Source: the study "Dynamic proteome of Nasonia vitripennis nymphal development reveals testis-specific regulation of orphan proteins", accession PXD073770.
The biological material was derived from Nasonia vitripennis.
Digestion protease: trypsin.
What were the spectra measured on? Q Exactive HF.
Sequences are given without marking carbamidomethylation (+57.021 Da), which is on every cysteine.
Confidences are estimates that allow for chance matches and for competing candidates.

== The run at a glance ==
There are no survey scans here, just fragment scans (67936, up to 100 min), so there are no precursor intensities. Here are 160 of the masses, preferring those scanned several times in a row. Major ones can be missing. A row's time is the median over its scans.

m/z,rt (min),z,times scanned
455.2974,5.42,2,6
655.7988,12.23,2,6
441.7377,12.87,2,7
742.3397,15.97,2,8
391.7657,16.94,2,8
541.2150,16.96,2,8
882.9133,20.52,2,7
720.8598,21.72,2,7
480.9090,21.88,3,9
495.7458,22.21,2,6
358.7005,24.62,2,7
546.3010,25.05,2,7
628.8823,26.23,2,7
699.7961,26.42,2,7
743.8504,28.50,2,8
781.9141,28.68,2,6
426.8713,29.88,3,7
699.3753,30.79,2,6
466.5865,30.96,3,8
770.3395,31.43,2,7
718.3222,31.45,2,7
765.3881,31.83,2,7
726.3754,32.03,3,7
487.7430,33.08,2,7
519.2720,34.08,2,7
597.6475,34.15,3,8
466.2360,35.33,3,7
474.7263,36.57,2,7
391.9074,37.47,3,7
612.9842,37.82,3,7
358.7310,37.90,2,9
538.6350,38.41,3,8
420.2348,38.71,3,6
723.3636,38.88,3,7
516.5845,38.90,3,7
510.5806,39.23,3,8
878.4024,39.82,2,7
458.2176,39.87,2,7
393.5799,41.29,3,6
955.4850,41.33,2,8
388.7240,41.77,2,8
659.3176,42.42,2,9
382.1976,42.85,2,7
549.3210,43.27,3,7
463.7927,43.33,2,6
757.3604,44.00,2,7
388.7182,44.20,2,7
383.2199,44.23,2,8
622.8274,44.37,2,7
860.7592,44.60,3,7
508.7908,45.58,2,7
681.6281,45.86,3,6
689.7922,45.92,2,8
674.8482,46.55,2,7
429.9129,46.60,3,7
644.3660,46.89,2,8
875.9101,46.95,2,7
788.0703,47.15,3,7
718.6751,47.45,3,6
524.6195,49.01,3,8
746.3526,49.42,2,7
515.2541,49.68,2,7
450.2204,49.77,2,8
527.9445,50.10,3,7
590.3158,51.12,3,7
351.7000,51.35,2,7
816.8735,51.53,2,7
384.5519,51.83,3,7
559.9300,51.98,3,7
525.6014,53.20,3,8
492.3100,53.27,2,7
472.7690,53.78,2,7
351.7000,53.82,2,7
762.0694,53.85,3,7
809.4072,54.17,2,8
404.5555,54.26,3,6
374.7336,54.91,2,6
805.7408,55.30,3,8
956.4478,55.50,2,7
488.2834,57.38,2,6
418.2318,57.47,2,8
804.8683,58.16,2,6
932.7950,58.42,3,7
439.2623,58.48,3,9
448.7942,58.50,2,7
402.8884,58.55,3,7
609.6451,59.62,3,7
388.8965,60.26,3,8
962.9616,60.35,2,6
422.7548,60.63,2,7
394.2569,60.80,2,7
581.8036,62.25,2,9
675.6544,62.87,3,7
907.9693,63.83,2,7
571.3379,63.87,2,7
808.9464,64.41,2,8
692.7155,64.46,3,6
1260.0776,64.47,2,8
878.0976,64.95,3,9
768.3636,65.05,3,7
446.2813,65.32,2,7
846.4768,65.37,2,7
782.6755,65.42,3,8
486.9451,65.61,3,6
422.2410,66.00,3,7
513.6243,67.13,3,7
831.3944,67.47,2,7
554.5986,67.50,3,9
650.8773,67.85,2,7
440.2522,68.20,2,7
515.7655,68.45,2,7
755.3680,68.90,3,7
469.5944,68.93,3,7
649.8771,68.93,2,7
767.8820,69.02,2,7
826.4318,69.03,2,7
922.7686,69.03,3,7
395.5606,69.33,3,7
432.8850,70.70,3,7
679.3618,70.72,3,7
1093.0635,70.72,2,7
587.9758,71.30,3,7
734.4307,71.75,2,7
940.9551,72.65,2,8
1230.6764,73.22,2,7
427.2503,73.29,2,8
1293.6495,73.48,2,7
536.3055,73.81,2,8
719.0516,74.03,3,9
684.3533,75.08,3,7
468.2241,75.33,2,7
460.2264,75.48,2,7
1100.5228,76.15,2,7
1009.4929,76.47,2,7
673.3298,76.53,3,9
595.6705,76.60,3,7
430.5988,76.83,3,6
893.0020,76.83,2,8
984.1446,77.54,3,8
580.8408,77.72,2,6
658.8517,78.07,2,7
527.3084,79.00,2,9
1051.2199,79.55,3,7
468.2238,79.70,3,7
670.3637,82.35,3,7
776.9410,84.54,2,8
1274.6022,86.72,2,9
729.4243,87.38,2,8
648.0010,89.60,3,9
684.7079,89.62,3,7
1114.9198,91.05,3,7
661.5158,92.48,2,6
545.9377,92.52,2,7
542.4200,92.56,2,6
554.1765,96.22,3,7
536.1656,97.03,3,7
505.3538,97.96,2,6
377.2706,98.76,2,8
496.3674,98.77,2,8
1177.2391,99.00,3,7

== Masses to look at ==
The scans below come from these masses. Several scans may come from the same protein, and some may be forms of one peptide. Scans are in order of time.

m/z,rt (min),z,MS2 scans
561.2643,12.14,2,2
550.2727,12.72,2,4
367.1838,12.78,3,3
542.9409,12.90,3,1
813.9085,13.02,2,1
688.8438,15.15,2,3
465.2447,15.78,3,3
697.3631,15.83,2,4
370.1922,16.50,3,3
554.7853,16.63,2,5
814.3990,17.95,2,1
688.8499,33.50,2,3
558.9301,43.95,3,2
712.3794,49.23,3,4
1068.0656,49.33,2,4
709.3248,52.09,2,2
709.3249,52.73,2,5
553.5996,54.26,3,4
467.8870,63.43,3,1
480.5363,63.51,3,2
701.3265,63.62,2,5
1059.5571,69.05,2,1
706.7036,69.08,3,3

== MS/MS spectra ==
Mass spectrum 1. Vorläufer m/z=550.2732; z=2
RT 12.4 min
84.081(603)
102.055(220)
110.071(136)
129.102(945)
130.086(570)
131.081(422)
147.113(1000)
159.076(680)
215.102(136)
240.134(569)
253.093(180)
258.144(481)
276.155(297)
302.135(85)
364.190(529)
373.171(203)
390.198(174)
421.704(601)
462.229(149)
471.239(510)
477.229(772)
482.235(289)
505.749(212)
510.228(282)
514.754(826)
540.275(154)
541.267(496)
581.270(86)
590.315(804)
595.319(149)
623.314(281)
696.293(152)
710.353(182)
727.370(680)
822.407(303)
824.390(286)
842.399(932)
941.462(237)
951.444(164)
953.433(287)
What each peak is: {"y1": 147.113, "y1-H2O": 129.102, "y7": 842.399, "y9++": 514.754, "y5": 590.315, "y4": 477.229, "y6": 727.370, "b2": 159.076, "imm. K-NH3": 84.081, "y7++": 421.704, "y1-NH3": 130.086, "b3-H2O": 240.134, "y6++": 364.190, "y8++": 471.239, "parent-H2O++": 541.267, "b3": 258.144, "a2": 131.081, "y2": 276.155, "a5": 482.235, "b9": 953.433, "b8": 824.390, "b5": 510.228, "b6": 623.314, "y8": 941.462, "imm. E": 102.055, "y9-H2O++": 505.749, "b4": 373.171, "b7": 710.353, "internal DH": 253.093, "y3": 390.198, "y8-H2O++": 462.229, "a6": 595.319, "internal VD": 215.102, "imm. H": 110.071, "internal SVD": 302.135}
Suggested sequence: ASVDHLSNEK
ID confidence: almost certain
Protein: Myosin heavy chain, muscle (A0A7M7QTN5)

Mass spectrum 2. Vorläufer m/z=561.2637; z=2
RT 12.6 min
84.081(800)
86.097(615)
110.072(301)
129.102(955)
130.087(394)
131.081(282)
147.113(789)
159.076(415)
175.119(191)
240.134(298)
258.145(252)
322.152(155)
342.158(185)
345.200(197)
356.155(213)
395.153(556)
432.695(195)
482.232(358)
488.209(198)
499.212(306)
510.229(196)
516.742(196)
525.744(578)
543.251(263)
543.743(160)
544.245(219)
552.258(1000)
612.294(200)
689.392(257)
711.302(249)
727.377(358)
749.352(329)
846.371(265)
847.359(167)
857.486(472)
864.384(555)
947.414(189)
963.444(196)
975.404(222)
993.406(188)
Relative to scan 1, the neutral mass is about 21.98 Da heavier. Shared peaks include that scan's b2, b3, b5 and y1. Moved by the same mass: scan 1's b9 to 975.404, y4 to 499.212, y5 to 612.294, y6 to 749.352, y7 to 864.384.
What each peak is: {"parent-H2O++": 552.258, "y1-H2O": 129.102, "imm. K-NH3": 84.081, "y1": 147.113, "imm. L/I": 86.097, "y9++": 525.744, "y3-NH3": 395.153, "y7": 864.384, "b2": 159.076, "y1-NH3": 130.087, "y8++": 482.232, "y6": 749.352, "y4": 499.212, "imm. H": 110.072, "b3-H2O": 240.134, "a2": 131.081, "y7-H2O": 846.371, "b3": 258.145, "b9": 975.404, "y5": 612.294, "b9++": 488.209, "y9-H2O++": 516.742, "y8": 963.444, "b5": 510.229, "y7++": 432.695, "a9": 947.414, "y7-NH3": 847.359}
Suggested sequence: ASVDHLSNEK + a sodium ion in place of a proton (+21.982 Da) (site open)
ID confidence: highly likely
Protein: Myosin heavy chain, muscle (A0A7M7QTN5)

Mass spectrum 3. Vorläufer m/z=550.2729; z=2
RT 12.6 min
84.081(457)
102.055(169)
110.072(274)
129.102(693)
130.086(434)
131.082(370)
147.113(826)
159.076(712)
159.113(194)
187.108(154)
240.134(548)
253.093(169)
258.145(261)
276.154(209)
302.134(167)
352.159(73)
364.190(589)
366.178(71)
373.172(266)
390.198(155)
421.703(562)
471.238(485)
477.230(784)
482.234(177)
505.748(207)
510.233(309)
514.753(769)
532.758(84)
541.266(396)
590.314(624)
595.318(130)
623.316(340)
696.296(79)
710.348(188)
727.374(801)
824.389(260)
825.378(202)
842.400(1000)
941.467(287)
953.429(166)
Same precursor as scan 1 and at about the same time. Recurring here: that scan's y5, y6, y6++, y7, y7++, y8, y8++ and y9++.
What each peak is: {"y7": 842.400, "y1": 147.113, "y6": 727.374, "y4": 477.230, "y9++": 514.753, "b2": 159.076, "y1-H2O": 129.102, "y5": 590.314, "y6++": 364.190, "y7++": 421.703, "b3-H2O": 240.134, "y8++": 471.238, "imm. K-NH3": 84.081, "y1-NH3": 130.086, "parent-H2O++": 541.266, "a2": 131.082, "b6": 623.316, "b5": 510.233, "y8": 941.467, "imm. H": 110.072, "b4": 373.172, "b3": 258.145, "b8": 824.389, "y2": 276.154, "y9-H2O++": 505.748, "y7-NH3": 825.378, "internal SV-CO": 159.113, "b7": 710.348, "a5": 482.234, "imm. E": 102.055, "internal DH": 253.093, "internal SVD": 302.134, "b9": 953.429, "y3": 390.198, "internal SV": 187.108, "a6": 595.318, "internal VDH": 352.159, "internal DHL": 366.178}
Suggested sequence: ASVDHLSNEK
ID confidence: almost certain
Protein: Myosin heavy chain, muscle (A0A7M7QTN5)

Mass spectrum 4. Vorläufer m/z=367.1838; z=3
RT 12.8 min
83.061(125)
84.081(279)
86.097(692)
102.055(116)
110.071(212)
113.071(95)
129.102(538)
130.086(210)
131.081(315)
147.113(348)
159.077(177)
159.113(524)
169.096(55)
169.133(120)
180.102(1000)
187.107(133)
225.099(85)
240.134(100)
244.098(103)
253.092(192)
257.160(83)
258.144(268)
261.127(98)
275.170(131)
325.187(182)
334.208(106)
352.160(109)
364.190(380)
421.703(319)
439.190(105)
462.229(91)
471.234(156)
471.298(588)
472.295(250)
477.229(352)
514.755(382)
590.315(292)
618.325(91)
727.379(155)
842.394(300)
Same neutral mass as scan 3, at another charge and at about the same time. Recurring here: that scan's y4, y5, y6, y6++, y7, y7++, y8++ and y9++.
What each peak is: {"imm. L/I": 86.097, "y1-H2O": 129.102, "internal SV-CO": 159.113, "y9++": 514.755, "y6++": 364.190, "y4": 477.229, "y1": 147.113, "y7++": 421.703, "a2": 131.081, "y7": 842.394, "y5": 590.315, "imm. K-NH3": 84.081, "b3": 258.144, "imm. H": 110.071, "y1-NH3": 130.086, "internal DH": 253.092, "b2": 159.077, "y8++": 471.234, "y6": 727.379, "internal SV": 187.107, "imm. E": 102.055, "internal VDH": 352.160, "internal SVDH": 439.190, "b3-H2O": 240.134, "y8-H2O++": 462.229, "internal DH-CO": 225.099, "internal SV-H2O": 169.096}
Suggested sequence: ASVDHLSNEK
ID confidence: almost certain
Protein: Myosin heavy chain, muscle (A0A7M7QTN5)

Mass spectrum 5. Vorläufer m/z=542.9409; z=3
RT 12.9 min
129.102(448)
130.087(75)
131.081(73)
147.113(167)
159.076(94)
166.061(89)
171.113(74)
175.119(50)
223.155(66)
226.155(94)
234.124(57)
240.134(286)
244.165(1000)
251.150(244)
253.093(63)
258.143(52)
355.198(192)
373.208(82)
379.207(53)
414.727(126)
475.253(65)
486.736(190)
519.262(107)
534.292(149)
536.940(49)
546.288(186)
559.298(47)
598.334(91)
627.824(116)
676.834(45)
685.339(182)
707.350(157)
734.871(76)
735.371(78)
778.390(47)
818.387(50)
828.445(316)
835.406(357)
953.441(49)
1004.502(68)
Against scan 1, the neutral mass is about 527.27 Da heavier. Shared peaks include that scan's b2, b3, b9 and y1. Shifted by that mass, divided by the ion's charge: that scan's y4 to 1004.502 (y9 here), y6++ to 627.824 (y11++ here), y7++ to 685.339 (y12++ here), y8++ to 734.871 (y13++ here), y9++ to 778.390 (y14++ here).
What each peak is: {"y1-H2O": 129.102, "b3-H2O": 240.134, "y5": 546.288, "y12++": 685.339, "y1": 147.113, "y11++": 627.824, "y14+++": 519.262, "b2": 159.076, "y13++ isotope": 735.371, "y13++": 734.871, "y1-NH3": 130.087, "a2": 131.081, "y9": 1004.502, "y4": 475.253, "b3": 258.143, "parent-H2O+++": 536.940, "b9": 953.441, "y10++": 559.298, "y14++": 778.390, "y12-NH3++": 676.834}
Suggested sequence: ASVDHLSNEKAAQEK
ID confidence: almost certain
Protein: Myosin heavy chain, muscle (A0A7M7QTN5)

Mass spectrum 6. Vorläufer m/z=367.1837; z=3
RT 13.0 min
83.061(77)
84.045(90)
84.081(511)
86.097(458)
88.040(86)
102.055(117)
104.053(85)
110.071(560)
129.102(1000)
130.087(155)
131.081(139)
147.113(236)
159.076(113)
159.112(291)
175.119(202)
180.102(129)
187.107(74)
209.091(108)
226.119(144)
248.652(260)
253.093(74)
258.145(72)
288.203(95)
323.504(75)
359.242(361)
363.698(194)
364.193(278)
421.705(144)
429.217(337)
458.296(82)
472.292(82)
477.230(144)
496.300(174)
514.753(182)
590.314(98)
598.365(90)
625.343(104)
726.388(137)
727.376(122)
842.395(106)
The same precursor as scan 4 and at about the same time. The peaks in common include that scan's y1, y4, y5, y6, y6++, y7, y7++ and y9++.
What each peak is: {"y1-H2O": 129.102, "imm. H": 110.071, "imm. K-NH3": 84.081, "imm. L/I": 86.097, "y6++": 364.193, "y1": 147.113, "y9++": 514.753, "y1-NH3": 130.087, "y7++": 421.705, "y4": 477.230, "a2": 131.081, "y6": 727.376, "imm. E": 102.055, "b2": 159.076, "y7": 842.395, "y5": 590.314, "imm. E-H2O": 84.045, "imm. D": 88.040, "b3": 258.145}
Suggested sequence: ASVDHLSNEK
ID confidence: almost certain
Protein: Myosin heavy chain, muscle (A0A7M7QTN5)

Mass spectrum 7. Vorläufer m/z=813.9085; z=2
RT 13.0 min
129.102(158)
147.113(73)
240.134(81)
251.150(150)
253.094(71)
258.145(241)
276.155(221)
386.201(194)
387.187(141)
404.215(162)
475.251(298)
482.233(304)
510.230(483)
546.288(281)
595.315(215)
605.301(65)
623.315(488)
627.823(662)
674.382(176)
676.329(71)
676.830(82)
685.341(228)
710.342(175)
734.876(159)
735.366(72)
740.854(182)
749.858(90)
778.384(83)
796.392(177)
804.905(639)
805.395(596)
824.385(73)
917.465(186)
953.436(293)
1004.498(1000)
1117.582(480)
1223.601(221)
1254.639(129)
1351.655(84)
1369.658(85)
Same neutral mass as scan 5, in a different charge state and at about the same time. Shared peaks include scan 5's y1, y4, y5, y9, y11++, y12++, y13++ and y14++.
What each peak is: {"y9": 1004.498, "y11++": 627.823, "parent-H2O++": 804.905, "parent-NH3++": 805.395, "b6": 623.315, "b5": 510.230, "y10": 1117.582, "a5": 482.233, "y4": 475.251, "b9": 953.436, "y5": 546.288, "b3": 258.145, "y12++": 685.341, "y2": 276.155, "b12": 1223.601, "a6": 595.315, "y3-H2O": 386.201, "y8": 917.465, "b14++": 740.854, "a8": 796.392, "y6": 674.382, "b7": 710.342, "y3": 404.215, "y13++": 734.876, "y1-H2O": 129.102, "internal HL": 251.150, "y3-NH3": 387.187, "y11": 1254.639, "y12": 1369.658, "b13": 1351.655, "y14++": 778.384, "y12-NH3++": 676.830, "b3-H2O": 240.134, "b8": 824.385, "y1": 147.113, "internal DH": 253.094, "b13++": 676.329, "b6-H2O": 605.301}
Suggested sequence: ASVDHLSNEKAAQEK
ID confidence: almost certain
Protein: Myosin heavy chain, muscle (A0A7M7QTN5)

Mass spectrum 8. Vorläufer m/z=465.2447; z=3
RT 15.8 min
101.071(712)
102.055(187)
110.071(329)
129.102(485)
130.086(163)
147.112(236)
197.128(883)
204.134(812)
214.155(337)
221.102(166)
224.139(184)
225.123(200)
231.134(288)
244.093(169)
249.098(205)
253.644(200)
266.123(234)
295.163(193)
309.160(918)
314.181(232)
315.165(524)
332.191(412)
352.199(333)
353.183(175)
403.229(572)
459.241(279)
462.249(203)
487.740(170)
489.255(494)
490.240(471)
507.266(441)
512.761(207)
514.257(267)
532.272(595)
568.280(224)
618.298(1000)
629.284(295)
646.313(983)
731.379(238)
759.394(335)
What each peak is: {"b5-NH3": 618.298, "y6": 646.313, "b5-H2O++": 309.160, "y2": 204.134, "a1": 101.071, "y5": 532.272, "y4": 403.229, "y3-NH3": 315.165, "b4-H2O": 489.255, "y1-H2O": 129.102, "b4-NH3": 490.240, "b4": 507.266, "y3": 332.191, "a2": 214.155, "y7": 759.394, "b3-H2O": 352.199, "imm. H": 110.071, "y6-NH3": 629.284, "parent-H2O+++": 459.241, "y5-H2O": 514.257, "b6-NH3": 731.379, "y1": 147.112, "internal QH": 266.123, "y3-H2O": 314.181, "y10-NH3++": 568.280, "y9++": 512.761, "b2-NH3": 225.123, "imm. E": 102.055, "b2-H2O": 224.139, "b3-NH3": 353.183, "b8-NH3++": 487.740, "internal NE": 244.093, "y1-NH3": 130.086}
Suggested sequence: QLQHQLNEAQGK
ID confidence: almost certain
Protein: Myosin heavy chain, muscle (A0A7M7QTN5)

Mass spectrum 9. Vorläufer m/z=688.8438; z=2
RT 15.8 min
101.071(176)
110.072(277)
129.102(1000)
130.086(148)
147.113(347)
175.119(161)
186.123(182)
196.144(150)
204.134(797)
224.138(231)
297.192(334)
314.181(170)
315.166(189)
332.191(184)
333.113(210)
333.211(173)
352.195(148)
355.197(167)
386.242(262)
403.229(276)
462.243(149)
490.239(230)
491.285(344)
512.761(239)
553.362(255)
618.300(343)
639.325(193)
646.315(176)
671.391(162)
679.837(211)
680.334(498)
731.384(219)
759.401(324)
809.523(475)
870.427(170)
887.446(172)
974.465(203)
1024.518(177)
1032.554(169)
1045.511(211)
Against scan 8, the neutral mass is about 17.04 Da lighter. The peaks in common include that scan's y1, y2, y3, y4, y6, y7 and y9++. Shifted by that mass: scan 8's b4 to 490.239.
What each peak is: {"y1-H2O": 129.102, "y2": 204.134, "parent-NH3++": 680.334, "y1": 147.113, "b5": 618.300, "y7": 759.401, "imm. H": 110.072, "y4": 403.229, "y9++": 512.761, "b4": 490.239, "b6": 731.384, "parent-H2O++": 679.837, "b9": 1045.511, "b8": 974.465, "y3-NH3": 315.166, "y3": 332.191, "y2-H2O": 186.123, "y9": 1024.518, "imm. Q": 101.071, "y6": 646.315, "y8": 887.446, "y8-NH3": 870.427, "y3-H2O": 314.181, "a4": 462.243, "y1-NH3": 130.086}
Suggested sequence: (pyro)-QLQHQLNEAQGK
ID confidence: highly likely
Protein: Myosin heavy chain, muscle (A0A7M7QTN5)

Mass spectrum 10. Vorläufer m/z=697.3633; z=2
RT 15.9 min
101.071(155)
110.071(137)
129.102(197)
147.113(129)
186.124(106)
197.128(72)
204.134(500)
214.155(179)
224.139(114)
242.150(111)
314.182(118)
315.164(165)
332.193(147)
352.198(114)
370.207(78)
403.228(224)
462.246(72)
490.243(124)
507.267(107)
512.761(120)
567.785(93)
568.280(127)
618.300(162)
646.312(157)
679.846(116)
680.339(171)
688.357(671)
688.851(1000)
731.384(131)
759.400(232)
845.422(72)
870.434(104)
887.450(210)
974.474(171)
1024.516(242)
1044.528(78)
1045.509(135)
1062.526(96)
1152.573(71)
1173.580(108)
Same neutral mass as scan 8, at another charge and at about the same time. Recurring here: that scan's b4, y1, y2, y3, y4, y6, y7 and y9++.
What each peak is: {"parent-NH3++": 688.851, "parent-H2O++": 688.357, "y2": 204.134, "y9": 1024.516, "y7": 759.400, "y4": 403.228, "y8": 887.450, "y1-H2O": 129.102, "a2": 214.155, "b8-NH3": 974.474, "y3-NH3": 315.164, "b5-NH3": 618.300, "y6": 646.312, "a1": 101.071, "y3": 332.193, "imm. H": 110.071, "b9-NH3": 1045.509, "b6-NH3": 731.384, "y1": 147.113, "y10-NH3++": 568.280, "b4-NH3": 490.243, "y9++": 512.761, "y3-H2O": 314.182, "b3-H2O": 352.198, "b2-H2O": 224.139, "b2": 242.150, "b4": 507.267, "y2-H2O": 186.124, "y8-NH3": 870.434, "b9": 1062.526, "y10-H2O++": 567.785, "b9-H2O": 1044.528, "b3": 370.207, "b7-NH3": 845.422, "y10": 1152.573}
Suggested sequence: QLQHQLNEAQGK
ID confidence: almost certain
Protein: Myosin heavy chain, muscle (A0A7M7QTN5)

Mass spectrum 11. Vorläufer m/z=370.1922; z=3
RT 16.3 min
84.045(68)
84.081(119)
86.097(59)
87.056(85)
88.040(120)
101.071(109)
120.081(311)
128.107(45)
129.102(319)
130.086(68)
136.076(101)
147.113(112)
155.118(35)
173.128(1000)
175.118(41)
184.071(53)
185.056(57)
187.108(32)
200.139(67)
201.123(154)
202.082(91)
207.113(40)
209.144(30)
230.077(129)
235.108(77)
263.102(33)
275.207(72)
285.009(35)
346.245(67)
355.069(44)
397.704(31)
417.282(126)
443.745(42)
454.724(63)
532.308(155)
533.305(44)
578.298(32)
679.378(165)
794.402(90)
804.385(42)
What each peak is: {"a2": 173.128, "y1-H2O": 129.102, "imm. F": 120.081, "y6": 679.378, "y5": 532.308, "b2": 201.123, "internal ND": 230.077, "y4": 417.282, "imm. D": 88.040, "imm. K-NH3": 84.081, "y1": 147.113, "internal ND-CO": 202.082, "y7": 794.402, "imm. N": 87.056, "internal DF-CO": 235.108, "y2": 275.207, "y1-NH3": 130.086, "y3": 346.245, "internal AK": 200.139, "y8++": 454.724, "internal DF": 263.102, "y7++": 397.704, "y4++": 209.144}
Suggested sequence: TVNDFDAAKK
ID confidence: almost certain
Protein: Myosin heavy chain, muscle (A0A7M7QTN5)

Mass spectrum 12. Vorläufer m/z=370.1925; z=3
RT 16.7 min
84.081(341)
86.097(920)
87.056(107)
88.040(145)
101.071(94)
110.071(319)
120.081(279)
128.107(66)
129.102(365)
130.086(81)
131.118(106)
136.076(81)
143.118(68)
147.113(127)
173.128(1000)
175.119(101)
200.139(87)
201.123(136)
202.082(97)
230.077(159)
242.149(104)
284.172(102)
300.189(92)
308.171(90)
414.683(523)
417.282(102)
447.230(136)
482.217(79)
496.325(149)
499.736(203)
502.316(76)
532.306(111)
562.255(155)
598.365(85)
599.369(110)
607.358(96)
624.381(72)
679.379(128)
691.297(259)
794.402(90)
The same precursor as scan 11 and at about the same time. Shared peaks include scan 11's b2, y1, y4, y5, y6 and y7.
What each peak is: {"a2": 173.128, "y1-H2O": 129.102, "imm. K-NH3": 84.081, "imm. F": 120.081, "imm. D": 88.040, "b2": 201.123, "y6": 679.379, "y1": 147.113, "y5": 532.306, "imm. N": 87.056, "y4": 417.282, "y7": 794.402, "y1-NH3": 130.086}
Suggested sequence: TVNDFDAAKK
ID confidence: almost certain
Protein: Myosin heavy chain, muscle (A0A7M7QTN5)

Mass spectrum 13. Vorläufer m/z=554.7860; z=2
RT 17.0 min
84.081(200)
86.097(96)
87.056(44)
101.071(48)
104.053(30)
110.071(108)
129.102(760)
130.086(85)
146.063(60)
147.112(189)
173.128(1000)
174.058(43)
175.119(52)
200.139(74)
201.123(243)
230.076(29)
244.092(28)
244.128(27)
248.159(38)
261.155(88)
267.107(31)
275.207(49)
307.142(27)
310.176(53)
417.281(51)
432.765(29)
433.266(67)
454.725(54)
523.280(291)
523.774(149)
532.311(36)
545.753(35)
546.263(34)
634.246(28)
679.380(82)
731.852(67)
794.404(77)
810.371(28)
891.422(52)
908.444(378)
Same neutral mass as scan 12, at another charge and at about the same time. Shared peaks include that scan's b2, y1, y4, y5, y6 and y7.
What each peak is: {"a2": 173.128, "y1-H2O": 129.102, "y8": 908.444, "b2": 201.123, "imm. K-NH3": 84.081, "y1": 147.112, "y1-NH3": 130.086, "y6": 679.380, "y7": 794.404, "internal AK": 200.139, "y8++": 454.725, "y8-NH3": 891.422, "y4": 417.281, "y2": 275.207, "imm. N": 87.056, "y5": 532.311, "internal ND": 230.076}
Suggested sequence: TVNDFDAAKK
ID confidence: almost certain
Protein: Myosin heavy chain, muscle (A0A7M7QTN5)

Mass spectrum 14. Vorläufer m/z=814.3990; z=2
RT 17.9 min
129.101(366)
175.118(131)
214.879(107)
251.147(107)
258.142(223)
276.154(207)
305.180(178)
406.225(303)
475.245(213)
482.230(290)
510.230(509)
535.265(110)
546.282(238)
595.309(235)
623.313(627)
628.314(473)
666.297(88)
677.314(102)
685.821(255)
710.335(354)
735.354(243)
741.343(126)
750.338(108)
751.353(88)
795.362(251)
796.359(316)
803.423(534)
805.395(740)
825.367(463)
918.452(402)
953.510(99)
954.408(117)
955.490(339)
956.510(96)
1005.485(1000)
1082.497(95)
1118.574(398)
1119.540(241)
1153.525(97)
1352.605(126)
Relative to scan 7, this peptide measures about 0.98 Da heavier. Recurring here: that scan's b3, b5, b6, b7, y2, y4 and y5. Shifted by that mass, divided by the ion's charge: that scan's b8 to 825.367, b9 to 954.408, b14++ to 741.343, y8 to 918.452, y9 to 1005.485.
What each peak is: {"y9": 1005.485, "parent-H2O++": 805.395, "b6": 623.313, "y7": 803.423, "b5": 510.230, "y11++": 628.314, "b8": 825.367, "y8": 918.452, "y10": 1118.574, "y1-H2O": 129.101, "b7": 710.335, "a5": 482.230, "y12++": 685.821, "y13++": 735.354, "y5": 546.282, "b3": 258.142, "y4": 475.245, "y2": 276.154, "b14++": 741.343, "b9": 954.408, "internal HL": 251.147, "y12-NH3++": 677.314, "b11": 1153.525, "b10": 1082.497}
Suggested sequence: ASVDHLSN(deam)EKAAQEK
ID confidence: almost certain
Protein: Myosin heavy chain, muscle (A0A7M7QTN5)

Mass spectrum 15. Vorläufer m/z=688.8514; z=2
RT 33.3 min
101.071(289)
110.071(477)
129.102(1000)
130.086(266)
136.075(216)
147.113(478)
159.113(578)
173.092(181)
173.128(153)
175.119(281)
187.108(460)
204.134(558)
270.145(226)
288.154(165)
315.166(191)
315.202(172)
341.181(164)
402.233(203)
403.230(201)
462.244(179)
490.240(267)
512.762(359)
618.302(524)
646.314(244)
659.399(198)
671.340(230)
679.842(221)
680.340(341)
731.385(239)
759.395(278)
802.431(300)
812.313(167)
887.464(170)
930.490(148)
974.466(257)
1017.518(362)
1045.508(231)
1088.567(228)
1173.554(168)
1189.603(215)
The same precursor as scan 9, but 18 min later. Shared peaks include scan 9's b9, y1, y2, y4, y6, y7, y8 and y9++.
What each peak is: {"y1-H2O": 129.102, "y2": 204.134, "b5": 618.302, "y1": 147.113, "imm. H": 110.071, "y2-NH3": 187.108, "y9++": 512.762, "parent-NH3++": 680.340, "imm. Q": 101.071, "y7": 759.395, "b4": 490.240, "y1-NH3": 130.086, "b8": 974.466, "y6": 646.314, "b6": 731.385, "b9": 1045.508, "parent-H2O++": 679.842, "y4": 403.230, "y3-NH3": 315.166, "a4": 462.244, "y8": 887.464, "b10": 1173.554}
Suggested sequence: (pyro)-QLQHQLNEAQGK
ID confidence: almost certain
Protein: Myosin heavy chain, muscle (A0A7M7QTN5)

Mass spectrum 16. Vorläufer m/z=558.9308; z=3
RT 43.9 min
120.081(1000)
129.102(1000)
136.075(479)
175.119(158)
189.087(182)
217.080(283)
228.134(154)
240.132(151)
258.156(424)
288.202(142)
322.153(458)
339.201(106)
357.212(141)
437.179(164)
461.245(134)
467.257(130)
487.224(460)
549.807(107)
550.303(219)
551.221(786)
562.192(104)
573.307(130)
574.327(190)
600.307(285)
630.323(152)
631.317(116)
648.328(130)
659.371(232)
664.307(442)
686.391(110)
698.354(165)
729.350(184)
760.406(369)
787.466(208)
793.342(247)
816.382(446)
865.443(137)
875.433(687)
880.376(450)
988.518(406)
What each peak is: {"imm. F": 120.081, "y4": 551.221, "imm. Y": 136.075, "y4-CH4SO": 487.224, "y2": 322.153, "y7": 880.376, "y7-CH4SO": 816.382, "y5": 664.307, "y2-CH4SO": 258.156, "y5-CH4SO": 600.307, "internal SE": 217.080, "y6": 793.342, "y6-CH4SO": 729.350, "internal SE-CO": 189.087, "y3": 437.179, "y1": 175.119, "internal VQ": 228.134, "b5-H2O": 630.323, "b2-H2O": 240.132, "b3": 357.212, "b4-H2O": 467.257, "b5": 648.328, "b3-H2O": 339.201}
Suggested sequence: EKVQYFSELNDM(ox)R
ID confidence: almost certain
Protein: Myosin heavy chain, muscle (A0A7M7QTN5)
Probable second peptide in the scan: KLDWLQGTR/2 at m/z 558.81, with y4 461.245, y5 574.327, y6 760.406, y7 875.433, y8 988.518

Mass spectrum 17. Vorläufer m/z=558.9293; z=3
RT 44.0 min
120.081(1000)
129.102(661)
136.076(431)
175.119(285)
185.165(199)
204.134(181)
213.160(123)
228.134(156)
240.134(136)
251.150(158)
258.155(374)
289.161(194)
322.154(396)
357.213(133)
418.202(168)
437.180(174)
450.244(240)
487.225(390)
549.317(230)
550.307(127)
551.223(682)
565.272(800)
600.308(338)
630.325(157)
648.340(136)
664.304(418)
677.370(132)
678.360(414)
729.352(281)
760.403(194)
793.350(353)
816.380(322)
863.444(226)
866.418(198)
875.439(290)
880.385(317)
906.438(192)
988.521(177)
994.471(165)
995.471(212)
Same precursor as scan 16 and at about the same time. Recurring here: scan 16's b5, y1, y2, y3, y4, y5, y6 and y7.
What each peak is: {"imm. F": 120.081, "y4": 551.223, "imm. Y": 136.076, "y5": 664.304, "y2": 322.154, "y4-CH4SO": 487.225, "y2-CH4SO": 258.155, "y6": 793.350, "y5-CH4SO": 600.308, "y7-CH4SO": 816.380, "y7": 880.385, "y1": 175.119, "y6-CH4SO": 729.352, "y3": 437.180, "b5-H2O": 630.325, "internal VQ": 228.134, "b2-H2O": 240.134, "b5": 648.340, "b3": 357.213}
Suggested sequence: EKVQYFSELNDM(ox)R
ID confidence: almost certain
Protein: Myosin heavy chain, muscle (A0A7M7QTN5)
Probable second peptide in the scan: IHQAVQEGMIFENR/3 at m/z 557.95, with b2 251.150, y2 289.161, y3 418.202, b4 450.244, b5 549.317, y4 565.272, b6 677.370, y5 678.360, y7 866.418, b9 994.471

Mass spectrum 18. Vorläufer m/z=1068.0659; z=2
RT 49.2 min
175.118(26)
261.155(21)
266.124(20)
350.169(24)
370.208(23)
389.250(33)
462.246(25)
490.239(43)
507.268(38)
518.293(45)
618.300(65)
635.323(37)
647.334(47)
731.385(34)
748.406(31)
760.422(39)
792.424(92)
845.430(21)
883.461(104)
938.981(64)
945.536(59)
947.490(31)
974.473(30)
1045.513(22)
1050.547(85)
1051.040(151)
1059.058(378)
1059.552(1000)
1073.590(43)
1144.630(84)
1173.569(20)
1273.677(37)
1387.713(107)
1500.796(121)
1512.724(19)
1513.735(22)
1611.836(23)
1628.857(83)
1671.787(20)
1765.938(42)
Against scan 8, this peptide measures about 741.40 Da heavier. Shared peaks include scan 8's b4. Shifted by that mass: that scan's y2 to 945.536 (y8 here), y3 to 1073.590 (y9 here), y4 to 1144.630 (y10 here), y5 to 1273.677 (y11 here), y6 to 1387.713 (y12 here).
What each peak is: {"parent-NH3++": 1059.552, "parent-H2O++": 1059.058, "y13": 1500.796, "y12": 1387.713, "y15++": 883.461, "y10": 1144.630, "y14": 1628.857, "b5-NH3": 618.300, "y16-NH3++": 938.981, "y8": 945.536, "y5": 647.334, "y4": 518.293, "b4-NH3": 490.239, "y9": 1073.590, "y6": 760.422, "b4": 507.268, "y11": 1273.677, "b5": 635.323, "b6-NH3": 731.385, "y3": 389.250, "b6": 748.406, "y16++": 947.490, "b8-NH3": 974.473, "y1": 175.118, "y14-NH3": 1611.836, "b3": 370.208, "b9-NH3": 1045.513, "b7-NH3": 845.430, "b10-NH3": 1173.569, "internal QH": 266.124}
Suggested sequence: QLQHQLNEAQGKIEELTR
ID confidence: almost certain
Protein: Myosin heavy chain, muscle (A0A7M7QTN5)

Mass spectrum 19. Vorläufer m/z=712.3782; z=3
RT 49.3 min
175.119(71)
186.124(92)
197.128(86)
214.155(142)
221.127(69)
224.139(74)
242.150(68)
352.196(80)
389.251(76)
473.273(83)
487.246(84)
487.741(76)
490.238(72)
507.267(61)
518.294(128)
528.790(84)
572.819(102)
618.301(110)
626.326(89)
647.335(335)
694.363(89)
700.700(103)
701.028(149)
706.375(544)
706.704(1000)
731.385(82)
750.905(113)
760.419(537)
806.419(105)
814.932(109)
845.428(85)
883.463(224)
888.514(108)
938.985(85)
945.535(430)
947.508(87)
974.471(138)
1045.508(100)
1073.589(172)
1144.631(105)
The same neutral mass as scan 18, at another charge and at about the same time. Shared peaks include that scan's y3, y4, y5, y6, y8, y9, y10 and y15++.
What each peak is: {"parent-NH3+++": 706.704, "parent-H2O+++": 706.375, "y6": 760.419, "y8": 945.535, "y5": 647.335, "y15++": 883.463, "y9": 1073.589, "a2": 214.155, "b8-NH3": 974.471, "y4": 518.294, "y13++": 750.905, "b5-NH3": 618.301, "y14++": 814.932, "y7": 888.514, "y10": 1144.631, "y14-NH3++": 806.419, "y10++": 572.819, "b9-NH3": 1045.508, "y3-H2O++": 186.124, "y12++": 694.363, "y16-NH3++": 938.985, "b7-NH3": 845.428, "b8-H2O++": 487.246, "y9-NH3++": 528.790, "y8++": 473.273, "b6-NH3": 731.385, "b3-H2O": 352.196, "b8-NH3++": 487.741, "y3": 389.251, "b2-H2O": 224.139, "b4-NH3": 490.238, "y1": 175.119, "b2": 242.150, "b4": 507.267}
Suggested sequence: QLQHQLNEAQGKIEELTR
ID confidence: almost certain
Protein: Myosin heavy chain, muscle (A0A7M7QTN5)

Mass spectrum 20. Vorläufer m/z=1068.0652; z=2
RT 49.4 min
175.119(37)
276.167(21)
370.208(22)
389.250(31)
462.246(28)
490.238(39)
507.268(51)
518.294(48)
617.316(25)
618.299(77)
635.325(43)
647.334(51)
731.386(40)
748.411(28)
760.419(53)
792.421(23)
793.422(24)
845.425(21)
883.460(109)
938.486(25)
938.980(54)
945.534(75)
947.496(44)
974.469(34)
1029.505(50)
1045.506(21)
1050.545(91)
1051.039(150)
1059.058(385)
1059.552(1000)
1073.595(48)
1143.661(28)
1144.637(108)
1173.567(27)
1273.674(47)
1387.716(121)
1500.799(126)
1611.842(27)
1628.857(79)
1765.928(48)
The same precursor as scan 18 and at about the same time. The peaks in common include that scan's y9, y10, y11, y12, y13, y14, y15++ and y16++.
What each peak is: {"parent-NH3++": 1059.552, "parent-H2O++": 1059.058, "y13": 1500.799, "y12": 1387.716, "y15++": 883.460, "y10": 1144.637, "y14": 1628.857, "b5-NH3": 618.299, "y8": 945.534, "y16-NH3++": 938.980, "y6": 760.419, "y5": 647.334, "b4": 507.268, "y15": 1765.928, "y4": 518.294, "y9": 1073.595, "y11": 1273.674, "y16++": 947.496, "b5": 635.325, "b6-NH3": 731.386, "b4-NH3": 490.238, "y1": 175.119, "b8-NH3": 974.469, "y3": 389.250, "b6": 748.411, "b10-NH3": 1173.567, "y14-NH3": 1611.842, "y16-H2O++": 938.486, "b5-H2O": 617.316, "b3": 370.208, "y2": 276.167, "b7-NH3": 845.425, "b9-NH3": 1045.506}
Suggested sequence: QLQHQLNEAQGKIEELTR
ID confidence: almost certain
Protein: Myosin heavy chain, muscle (A0A7M7QTN5)

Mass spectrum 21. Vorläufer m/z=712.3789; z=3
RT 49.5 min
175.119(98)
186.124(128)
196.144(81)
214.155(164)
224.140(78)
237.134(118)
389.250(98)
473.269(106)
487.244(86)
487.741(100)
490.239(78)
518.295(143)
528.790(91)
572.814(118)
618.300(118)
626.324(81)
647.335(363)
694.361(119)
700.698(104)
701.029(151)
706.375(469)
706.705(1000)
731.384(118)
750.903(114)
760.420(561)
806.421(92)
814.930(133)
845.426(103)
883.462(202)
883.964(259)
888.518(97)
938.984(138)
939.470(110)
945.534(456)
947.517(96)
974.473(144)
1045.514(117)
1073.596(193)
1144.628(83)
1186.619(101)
The same neutral mass as scan 20, in a different charge state and at about the same time. Recurring here: scan 20's y3, y4, y5, y6, y8, y9, y10 and y15++.
What each peak is: {"parent-NH3+++": 706.705, "y6": 760.420, "parent-H2O+++": 706.375, "y8": 945.534, "y5": 647.335, "y15++ isotope": 883.964, "y15++": 883.462, "y9": 1073.596, "a2": 214.155, "b8-NH3": 974.473, "y4": 518.295, "y16-NH3++": 938.984, "y14++": 814.930, "y3-H2O++": 186.124, "y12++": 694.361, "b6-NH3": 731.384, "b5-NH3": 618.300, "y10++": 572.814, "b9-NH3": 1045.514, "y13++": 750.903, "y8++": 473.269, "b7-NH3": 845.426, "b8-NH3++": 487.741, "y3": 389.250, "y1": 175.119, "y7": 888.518, "y14-NH3++": 806.421, "y9-NH3++": 528.790, "b8-H2O++": 487.244, "y10": 1144.628, "b4-NH3": 490.239, "b2-H2O": 224.140}
Suggested sequence: QLQHQLNEAQGKIEELTR
ID confidence: almost certain
Protein: Myosin heavy chain, muscle (A0A7M7QTN5)

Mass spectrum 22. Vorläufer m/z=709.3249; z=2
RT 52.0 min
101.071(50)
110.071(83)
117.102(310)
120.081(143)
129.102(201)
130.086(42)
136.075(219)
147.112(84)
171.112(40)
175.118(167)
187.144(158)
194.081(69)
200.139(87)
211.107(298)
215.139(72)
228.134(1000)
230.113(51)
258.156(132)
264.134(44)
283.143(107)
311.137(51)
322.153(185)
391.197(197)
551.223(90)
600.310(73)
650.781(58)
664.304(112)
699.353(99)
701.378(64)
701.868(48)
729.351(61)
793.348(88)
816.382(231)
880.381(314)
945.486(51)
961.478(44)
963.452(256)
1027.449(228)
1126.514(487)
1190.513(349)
Against scan 17, the neutral mass is about 257.13 Da lighter. Shared peaks include that scan's y1, y2, y4, y5, y6 and y7.
What each peak is: {"b2": 228.134, "y9-CH4SO": 1126.514, "y9": 1190.513, "y7": 880.381, "b2-NH3": 211.107, "b8-H2O": 963.452, "y7-CH4SO": 816.382, "y8": 1027.449, "imm. Y": 136.075, "b3": 391.197, "y2": 322.153, "y1": 175.118, "imm. F": 120.081, "y2-CH4SO": 258.156, "y5": 664.304, "internal YF-CO": 283.143, "y4": 551.223, "y6": 793.348, "a2": 200.139, "y5-CH4SO": 600.310, "y6-CH4SO": 729.351, "y10-H2O++": 650.781, "internal YF": 311.137, "imm. Q": 101.071}
Suggested sequence: VQYFSELNDM(ox)R
ID confidence: almost certain
Protein: Myosin heavy chain, muscle (A0A7M7QTN5)

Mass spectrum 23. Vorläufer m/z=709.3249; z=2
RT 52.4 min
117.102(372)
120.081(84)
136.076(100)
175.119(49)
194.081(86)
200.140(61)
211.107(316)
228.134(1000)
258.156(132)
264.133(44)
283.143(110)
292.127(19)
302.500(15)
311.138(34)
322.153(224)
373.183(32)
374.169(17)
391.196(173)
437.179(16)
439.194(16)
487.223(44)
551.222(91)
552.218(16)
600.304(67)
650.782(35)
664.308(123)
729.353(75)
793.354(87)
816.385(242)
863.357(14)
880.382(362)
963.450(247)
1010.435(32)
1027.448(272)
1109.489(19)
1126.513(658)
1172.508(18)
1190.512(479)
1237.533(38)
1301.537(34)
Same precursor as scan 22 and at about the same time. The peaks in common include scan 22's y1, y2, y4, y5, y6, y7, y8 and y9.
What each peak is: {"b2": 228.134, "y9-CH4SO": 1126.513, "y9": 1190.512, "y7": 880.382, "b2-NH3": 211.107, "y8": 1027.448, "b8-H2O": 963.450, "y7-CH4SO": 816.385, "y2": 322.153, "b3": 391.196, "y2-CH4SO": 258.156, "y5": 664.308, "internal YF-CO": 283.143, "imm. Y": 136.076, "y4": 551.222, "y6": 793.354, "imm. F": 120.081, "y6-CH4SO": 729.353, "a2": 200.140, "y1": 175.119, "y4-CH4SO": 487.223, "internal QY-CO": 264.133, "y10-H2O++": 650.782, "internal YF": 311.138, "y10-NH3": 1301.537, "b3-H2O": 373.183, "internal QY": 292.127, "y9-H2O": 1172.508, "b3-NH3": 374.169, "y3": 437.179, "internal QYF": 439.194, "y7-NH3": 863.357}
Suggested sequence: VQYFSELNDM(ox)R
ID confidence: almost certain
Protein: Myosin heavy chain, muscle (A0A7M7QTN5)

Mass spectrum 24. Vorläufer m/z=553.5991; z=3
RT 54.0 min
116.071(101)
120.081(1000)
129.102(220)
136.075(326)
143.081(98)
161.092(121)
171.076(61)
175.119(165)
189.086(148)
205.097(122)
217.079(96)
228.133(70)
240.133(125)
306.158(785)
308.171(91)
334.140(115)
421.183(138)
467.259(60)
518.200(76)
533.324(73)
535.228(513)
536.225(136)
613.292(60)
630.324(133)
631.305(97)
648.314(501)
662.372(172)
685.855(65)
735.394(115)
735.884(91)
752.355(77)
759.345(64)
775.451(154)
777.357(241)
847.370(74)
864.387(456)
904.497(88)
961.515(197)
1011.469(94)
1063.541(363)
Compared with scan 17, the neutral mass is about 15.99 Da lighter. The peaks in common include scan 17's y1. Shifted by that mass: scan 17's y2 to 306.158, y3 to 421.183, y4 to 535.228, y5 to 648.314, y6 to 777.357.
What each peak is: {"imm. F": 120.081, "y2": 306.158, "y4": 535.228, "y5": 648.314, "y7": 864.387, "imm. Y": 136.075, "y6": 777.357, "y1": 175.119, "y3": 421.183, "b5-H2O": 630.324, "b2-H2O": 240.133, "b5-NH3": 631.305, "b8": 1011.469, "y4-NH3": 518.200, "y7-NH3": 847.370, "internal VQ": 228.133, "y6-H2O": 759.345, "b4-H2O": 467.259}
Suggested sequence: EKVQYFSELNDMR
ID confidence: almost certain
Protein: Myosin heavy chain, muscle (A0A7M7QTN5)

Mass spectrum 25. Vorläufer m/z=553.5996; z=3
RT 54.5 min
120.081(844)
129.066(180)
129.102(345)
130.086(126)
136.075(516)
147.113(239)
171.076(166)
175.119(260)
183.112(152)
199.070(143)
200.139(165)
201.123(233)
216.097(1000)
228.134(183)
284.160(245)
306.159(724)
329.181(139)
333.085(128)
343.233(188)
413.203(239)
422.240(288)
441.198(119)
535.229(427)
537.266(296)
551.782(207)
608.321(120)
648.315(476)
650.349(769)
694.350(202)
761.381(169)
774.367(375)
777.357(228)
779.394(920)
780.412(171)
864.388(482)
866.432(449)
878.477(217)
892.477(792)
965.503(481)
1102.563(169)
The same precursor as scan 24. Recurring here: that scan's y1, y2, y4, y5, y6 and y7.
What each peak is: {"imm. F": 120.081, "y2": 306.159, "imm. Y": 136.075, "y7": 864.388, "y5": 648.315, "y4": 535.229, "y1": 175.119, "y6": 777.357}
Suggested sequence: EKVQYFSELNDMR
ID confidence: almost certain
Protein: Myosin heavy chain, muscle (A0A7M7QTN5)
Probable second peptide in the scan: TNLEIDGFAK/2 at m/z 554.29, with y1 147.113, b2 216.097, b3 329.181, y4 422.240, y5 537.266, y6 650.349, y7 779.394, y8 892.477

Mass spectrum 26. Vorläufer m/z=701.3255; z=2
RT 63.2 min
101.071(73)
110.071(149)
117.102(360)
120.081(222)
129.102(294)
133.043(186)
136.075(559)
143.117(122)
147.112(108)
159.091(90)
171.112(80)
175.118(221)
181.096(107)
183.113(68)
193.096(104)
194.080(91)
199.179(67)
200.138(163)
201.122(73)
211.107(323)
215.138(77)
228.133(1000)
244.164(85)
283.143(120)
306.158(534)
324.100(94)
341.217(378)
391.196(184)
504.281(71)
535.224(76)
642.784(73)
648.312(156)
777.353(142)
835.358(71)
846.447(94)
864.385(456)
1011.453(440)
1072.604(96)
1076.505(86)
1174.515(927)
Relative to scan 22, the neutral mass is about 16.00 Da lighter. Shared peaks include that scan's b2, b3 and y1. Shifted by that mass: scan 22's y2 to 306.158, y4 to 535.224, y5 to 648.312, y6 to 777.353, y7 to 864.385.
What each peak is: {"b2": 228.133, "y9": 1174.515, "imm. Y": 136.075, "y2": 306.158, "y7": 864.385, "y8": 1011.453, "b2-NH3": 211.107, "imm. F": 120.081, "y1": 175.118, "b3": 391.196, "a2": 200.138, "y5": 648.312, "y6": 777.353, "y4": 535.224, "imm. Q": 101.071, "y10-H2O++": 642.784}
Suggested sequence: VQYFSELNDMR
ID confidence: almost certain
Protein: Myosin heavy chain, muscle (A0A7M7QTN5)

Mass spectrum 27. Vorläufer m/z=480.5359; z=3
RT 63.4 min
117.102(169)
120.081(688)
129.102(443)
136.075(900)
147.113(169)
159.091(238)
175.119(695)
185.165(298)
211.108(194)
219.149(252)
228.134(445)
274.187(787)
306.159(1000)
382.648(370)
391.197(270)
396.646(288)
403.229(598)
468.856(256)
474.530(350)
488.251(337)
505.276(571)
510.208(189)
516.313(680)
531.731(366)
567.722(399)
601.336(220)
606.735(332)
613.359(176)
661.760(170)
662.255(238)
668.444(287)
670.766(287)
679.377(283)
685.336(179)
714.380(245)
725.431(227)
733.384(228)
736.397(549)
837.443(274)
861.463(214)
Relative to scan 26, the neutral mass is about 37.95 Da heavier. The peaks in common include that scan's b2, b3, y1 and y2.
What each peak is: {"y2": 306.159, "imm. Y": 136.075, "y1": 175.119, "imm. F": 120.081, "b2": 228.134, "parent-H2O+++": 474.530, "y9++": 606.735, "y10++": 670.766, "b3": 391.197, "y10-NH3++": 662.255, "b2-NH3": 211.108, "y10-H2O++": 661.760}
Suggested sequence: VQYFSELNDMR with a calcium ion in place of two protons (+37.947 Da); the site is not settled
ID confidence: highly likely
Protein: Myosin heavy chain, muscle (A0A7M7QTN5)

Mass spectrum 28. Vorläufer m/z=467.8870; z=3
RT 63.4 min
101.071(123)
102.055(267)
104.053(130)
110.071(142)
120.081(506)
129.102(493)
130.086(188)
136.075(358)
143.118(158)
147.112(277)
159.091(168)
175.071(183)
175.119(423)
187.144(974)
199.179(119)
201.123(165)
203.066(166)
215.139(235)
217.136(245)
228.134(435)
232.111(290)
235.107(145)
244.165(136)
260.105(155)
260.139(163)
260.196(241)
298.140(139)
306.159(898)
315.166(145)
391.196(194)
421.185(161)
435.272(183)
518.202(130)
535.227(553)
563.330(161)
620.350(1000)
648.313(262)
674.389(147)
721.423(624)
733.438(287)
The same neutral mass as scan 26, in a different charge state and at about the same time. Shared peaks include scan 26's b2, b3, y1, y2, y4 and y5.
What each peak is: {"y2": 306.159, "y4": 535.227, "imm. F": 120.081, "b2": 228.134, "y1": 175.119, "imm. Y": 136.075, "imm. E": 102.055, "y5": 648.313, "b3": 391.196, "y3": 421.185, "imm. M": 104.053, "y4-NH3": 518.202, "imm. Q": 101.071}
Suggested sequence: VQYFSELNDMR
ID confidence: almost certain
Protein: Myosin heavy chain, muscle (A0A7M7QTN5)

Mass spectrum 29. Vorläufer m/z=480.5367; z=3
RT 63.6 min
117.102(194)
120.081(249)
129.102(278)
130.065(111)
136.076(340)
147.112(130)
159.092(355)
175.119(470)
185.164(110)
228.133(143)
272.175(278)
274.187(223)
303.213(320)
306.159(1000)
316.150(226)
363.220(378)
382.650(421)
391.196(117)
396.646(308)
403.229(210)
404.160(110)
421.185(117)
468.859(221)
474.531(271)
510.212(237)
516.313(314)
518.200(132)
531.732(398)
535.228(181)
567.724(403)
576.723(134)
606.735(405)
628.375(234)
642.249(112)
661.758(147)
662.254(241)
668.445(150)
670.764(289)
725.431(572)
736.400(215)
The same precursor as scan 27 and at about the same time. Recurring here: scan 27's b2, b3, y1, y2, y9++ and y10++.
What each peak is: {"y2": 306.159, "y1": 175.119, "y9++": 606.735, "imm. Y": 136.076, "y10++": 670.764, "parent-H2O+++": 474.531, "imm. F": 120.081, "y10-NH3++": 662.254, "y5-NH3++": 316.150, "y4": 535.228, "y10-H2O++": 661.758, "b2": 228.133, "y4-NH3": 518.200, "b3": 391.196, "y3": 421.185, "y3-NH3": 404.160}
Suggested sequence: VQYFSELNDMR with a calcium ion in place of two protons (+37.947 Da); the site is not settled
ID confidence: highly likely
Protein: Myosin heavy chain, muscle (A0A7M7QTN5)

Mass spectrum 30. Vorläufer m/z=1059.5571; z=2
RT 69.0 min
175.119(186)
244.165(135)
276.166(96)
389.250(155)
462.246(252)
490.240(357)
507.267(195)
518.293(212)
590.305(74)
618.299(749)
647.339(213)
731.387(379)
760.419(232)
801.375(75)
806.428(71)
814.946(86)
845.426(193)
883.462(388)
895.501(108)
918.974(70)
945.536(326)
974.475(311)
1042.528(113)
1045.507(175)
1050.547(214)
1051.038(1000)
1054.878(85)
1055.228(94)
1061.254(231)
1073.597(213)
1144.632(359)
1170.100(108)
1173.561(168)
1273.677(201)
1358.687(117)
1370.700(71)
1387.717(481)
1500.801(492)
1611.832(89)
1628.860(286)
Against scan 19, this peptide measures about 17.01 Da lighter. The peaks in common include that scan's y3, y4, y5, y6, y8, y9, y10 and y15++.
What each peak is: {"parent-NH3++": 1051.038, "b5": 618.299, "y13": 1500.801, "y12": 1387.717, "y15++": 883.462, "b6": 731.387, "y10": 1144.632, "b4": 490.240, "y8": 945.536, "b8": 974.475, "y14": 1628.860, "a4": 462.246, "y6": 760.419, "parent-H2O++": 1050.547, "y9": 1073.597, "y5": 647.339, "y4": 518.293, "y11": 1273.677, "internal LQHQ": 507.267, "b7": 845.426, "y1": 175.119, "b9": 1045.507, "b10": 1173.561, "y3": 389.250, "b12": 1358.687, "y2": 276.166, "y14-NH3": 1611.832, "a5": 590.305, "y12-NH3": 1370.700, "y14-NH3++": 806.428}
Suggested sequence: (pyro)-QLQHQLNEAQGKIEELTR
ID confidence: highly likely
Protein: Myosin heavy chain, muscle (A0A7M7QTN5)

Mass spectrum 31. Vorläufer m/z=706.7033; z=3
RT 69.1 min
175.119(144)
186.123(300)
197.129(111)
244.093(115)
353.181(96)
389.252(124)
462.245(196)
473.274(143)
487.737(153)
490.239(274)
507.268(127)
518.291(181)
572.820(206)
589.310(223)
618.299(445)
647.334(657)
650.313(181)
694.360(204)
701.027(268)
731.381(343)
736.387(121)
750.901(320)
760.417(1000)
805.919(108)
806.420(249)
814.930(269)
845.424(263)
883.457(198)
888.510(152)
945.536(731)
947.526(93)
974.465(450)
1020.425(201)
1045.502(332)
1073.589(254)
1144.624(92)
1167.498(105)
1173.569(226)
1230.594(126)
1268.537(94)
Same neutral mass as scan 30, in a different charge state and at about the same time. Shared peaks include scan 30's y3, y4, y5, y6, y8, y9, y10 and y15++.
What each peak is: {"y6": 760.417, "y8": 945.536, "y5": 647.334, "b8": 974.465, "b5": 618.299, "b6": 731.381, "b9": 1045.502, "y13++": 750.901, "y3-H2O++": 186.123, "b4": 490.239, "y14++": 814.930, "parent-NH3+++": 701.027, "b7": 845.424, "y9": 1073.589, "y14-NH3++": 806.420, "b10": 1173.569, "y15+++": 589.310, "y10++": 572.820, "y12++": 694.360, "y15++": 883.457, "a4": 462.245, "y4": 518.291, "b8++": 487.737, "y7": 888.510, "y1": 175.119, "y8++": 473.274, "internal LQHQ": 507.268, "b11": 1230.594, "y3": 389.252, "b13++": 736.387, "internal NE": 244.093, "a2": 197.129, "y14-H2O++": 805.919, "b3": 353.181, "y10": 1144.624}
Suggested sequence: (pyro)-QLQHQLNEAQGKIEELTR
ID confidence: almost certain
Protein: Myosin heavy chain, muscle (A0A7M7QTN5)

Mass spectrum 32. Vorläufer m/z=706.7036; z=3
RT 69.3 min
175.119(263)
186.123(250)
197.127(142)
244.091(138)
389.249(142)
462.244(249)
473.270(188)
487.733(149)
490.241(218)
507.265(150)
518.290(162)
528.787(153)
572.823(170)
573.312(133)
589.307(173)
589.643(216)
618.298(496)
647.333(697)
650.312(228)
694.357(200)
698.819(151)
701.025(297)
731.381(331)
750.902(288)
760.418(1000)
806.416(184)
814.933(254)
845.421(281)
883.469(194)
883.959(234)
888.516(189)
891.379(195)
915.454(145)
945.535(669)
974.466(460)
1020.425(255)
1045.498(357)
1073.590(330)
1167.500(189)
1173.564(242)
The same precursor as scan 31 and at about the same time. The peaks in common include scan 31's y8++, y9, y10++, y12++, y13++, y14++, y15++ and y15+++.
What each peak is: {"y6": 760.418, "y5": 647.333, "y8": 945.535, "b5": 618.298, "b8": 974.466, "b9": 1045.498, "b6": 731.381, "y9": 1073.590, "parent-NH3+++": 701.025, "y13++": 750.902, "b7": 845.421, "y1": 175.119, "y14++": 814.933, "y3-H2O++": 186.123, "a4": 462.244, "b10": 1173.564, "b4": 490.241, "y15+++ isotope": 589.643, "y12++": 694.357, "y15++": 883.469, "y7": 888.516, "y8++": 473.270, "y14-NH3++": 806.416, "y15+++": 589.307, "y10++": 572.823, "y4": 518.290, "y9-NH3++": 528.787, "internal LQHQ": 507.265, "b8++": 487.733, "a2": 197.127, "y3": 389.249, "internal NE": 244.091}
Suggested sequence: (pyro)-QLQHQLNEAQGKIEELTR
ID confidence: almost certain
Protein: Myosin heavy chain, muscle (A0A7M7QTN5)

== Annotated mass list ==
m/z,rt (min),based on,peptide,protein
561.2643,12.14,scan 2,ASVDHLSNEK with a sodium ion in place of a proton (+21.982 Da); the site is not settled,"Myosin heavy chain, muscle (A0A7M7QTN5)"
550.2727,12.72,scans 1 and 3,ASVDHLSNEK,"Myosin heavy chain, muscle (A0A7M7QTN5)"
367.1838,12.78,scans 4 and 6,ASVDHLSNEK,"Myosin heavy chain, muscle (A0A7M7QTN5)"
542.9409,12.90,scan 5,ASVDHLSNEKAAQEK,"Myosin heavy chain, muscle (A0A7M7QTN5)"
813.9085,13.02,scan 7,ASVDHLSNEKAAQEK,"Myosin heavy chain, muscle (A0A7M7QTN5)"
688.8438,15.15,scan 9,(pyro)-QLQHQLNEAQGK,"Myosin heavy chain, muscle (A0A7M7QTN5)"
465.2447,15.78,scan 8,QLQHQLNEAQGK,"Myosin heavy chain, muscle (A0A7M7QTN5)"
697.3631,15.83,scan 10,QLQHQLNEAQGK,"Myosin heavy chain, muscle (A0A7M7QTN5)"
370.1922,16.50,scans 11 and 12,TVNDFDAAKK,"Myosin heavy chain, muscle (A0A7M7QTN5)"
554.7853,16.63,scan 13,TVNDFDAAKK,"Myosin heavy chain, muscle (A0A7M7QTN5)"
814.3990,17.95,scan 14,ASVDHLSN(deam)EKAAQEK,"Myosin heavy chain, muscle (A0A7M7QTN5)"
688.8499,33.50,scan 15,(pyro)-QLQHQLNEAQGK,"Myosin heavy chain, muscle (A0A7M7QTN5)"
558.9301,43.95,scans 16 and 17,EKVQYFSELNDM(ox)R,"Myosin heavy chain, muscle (A0A7M7QTN5)"
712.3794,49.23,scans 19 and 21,QLQHQLNEAQGKIEELTR,"Myosin heavy chain, muscle (A0A7M7QTN5)"
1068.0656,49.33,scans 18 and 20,QLQHQLNEAQGKIEELTR,"Myosin heavy chain, muscle (A0A7M7QTN5)"
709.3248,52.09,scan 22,VQYFSELNDM(ox)R,"Myosin heavy chain, muscle (A0A7M7QTN5)"
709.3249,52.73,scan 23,VQYFSELNDM(ox)R,"Myosin heavy chain, muscle (A0A7M7QTN5)"
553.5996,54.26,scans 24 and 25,EKVQYFSELNDMR,"Myosin heavy chain, muscle (A0A7M7QTN5)"
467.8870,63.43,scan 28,VQYFSELNDMR,"Myosin heavy chain, muscle (A0A7M7QTN5)"
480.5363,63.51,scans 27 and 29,"VQYFSELNDMR, carrying a calcium ion in place of two protons (+37.947 Da) at an undetermined site","Myosin heavy chain, muscle (A0A7M7QTN5)"
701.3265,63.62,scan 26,VQYFSELNDMR,"Myosin heavy chain, muscle (A0A7M7QTN5)"
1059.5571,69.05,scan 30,(pyro)-QLQHQLNEAQGKIEELTR,"Myosin heavy chain, muscle (A0A7M7QTN5)"
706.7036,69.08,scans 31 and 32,(pyro)-QLQHQLNEAQGKIEELTR,"Myosin heavy chain, muscle (A0A7M7QTN5)"

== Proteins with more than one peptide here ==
- Scans 1, 2, 3, 4, 5, 6, 7, 8, 9, 10, 11, 12, 13, 14, 15, 16, 17, 18, 19, 20, 21, 22, 23, 24, 25, 26, 27, 28, 29, 30, 31 and 32: 7 peptides of Myosin heavy chain, muscle (A0A7M7QTN5). These scans cover residues 1222-1249 and 1253-1280 of its 1965 residues.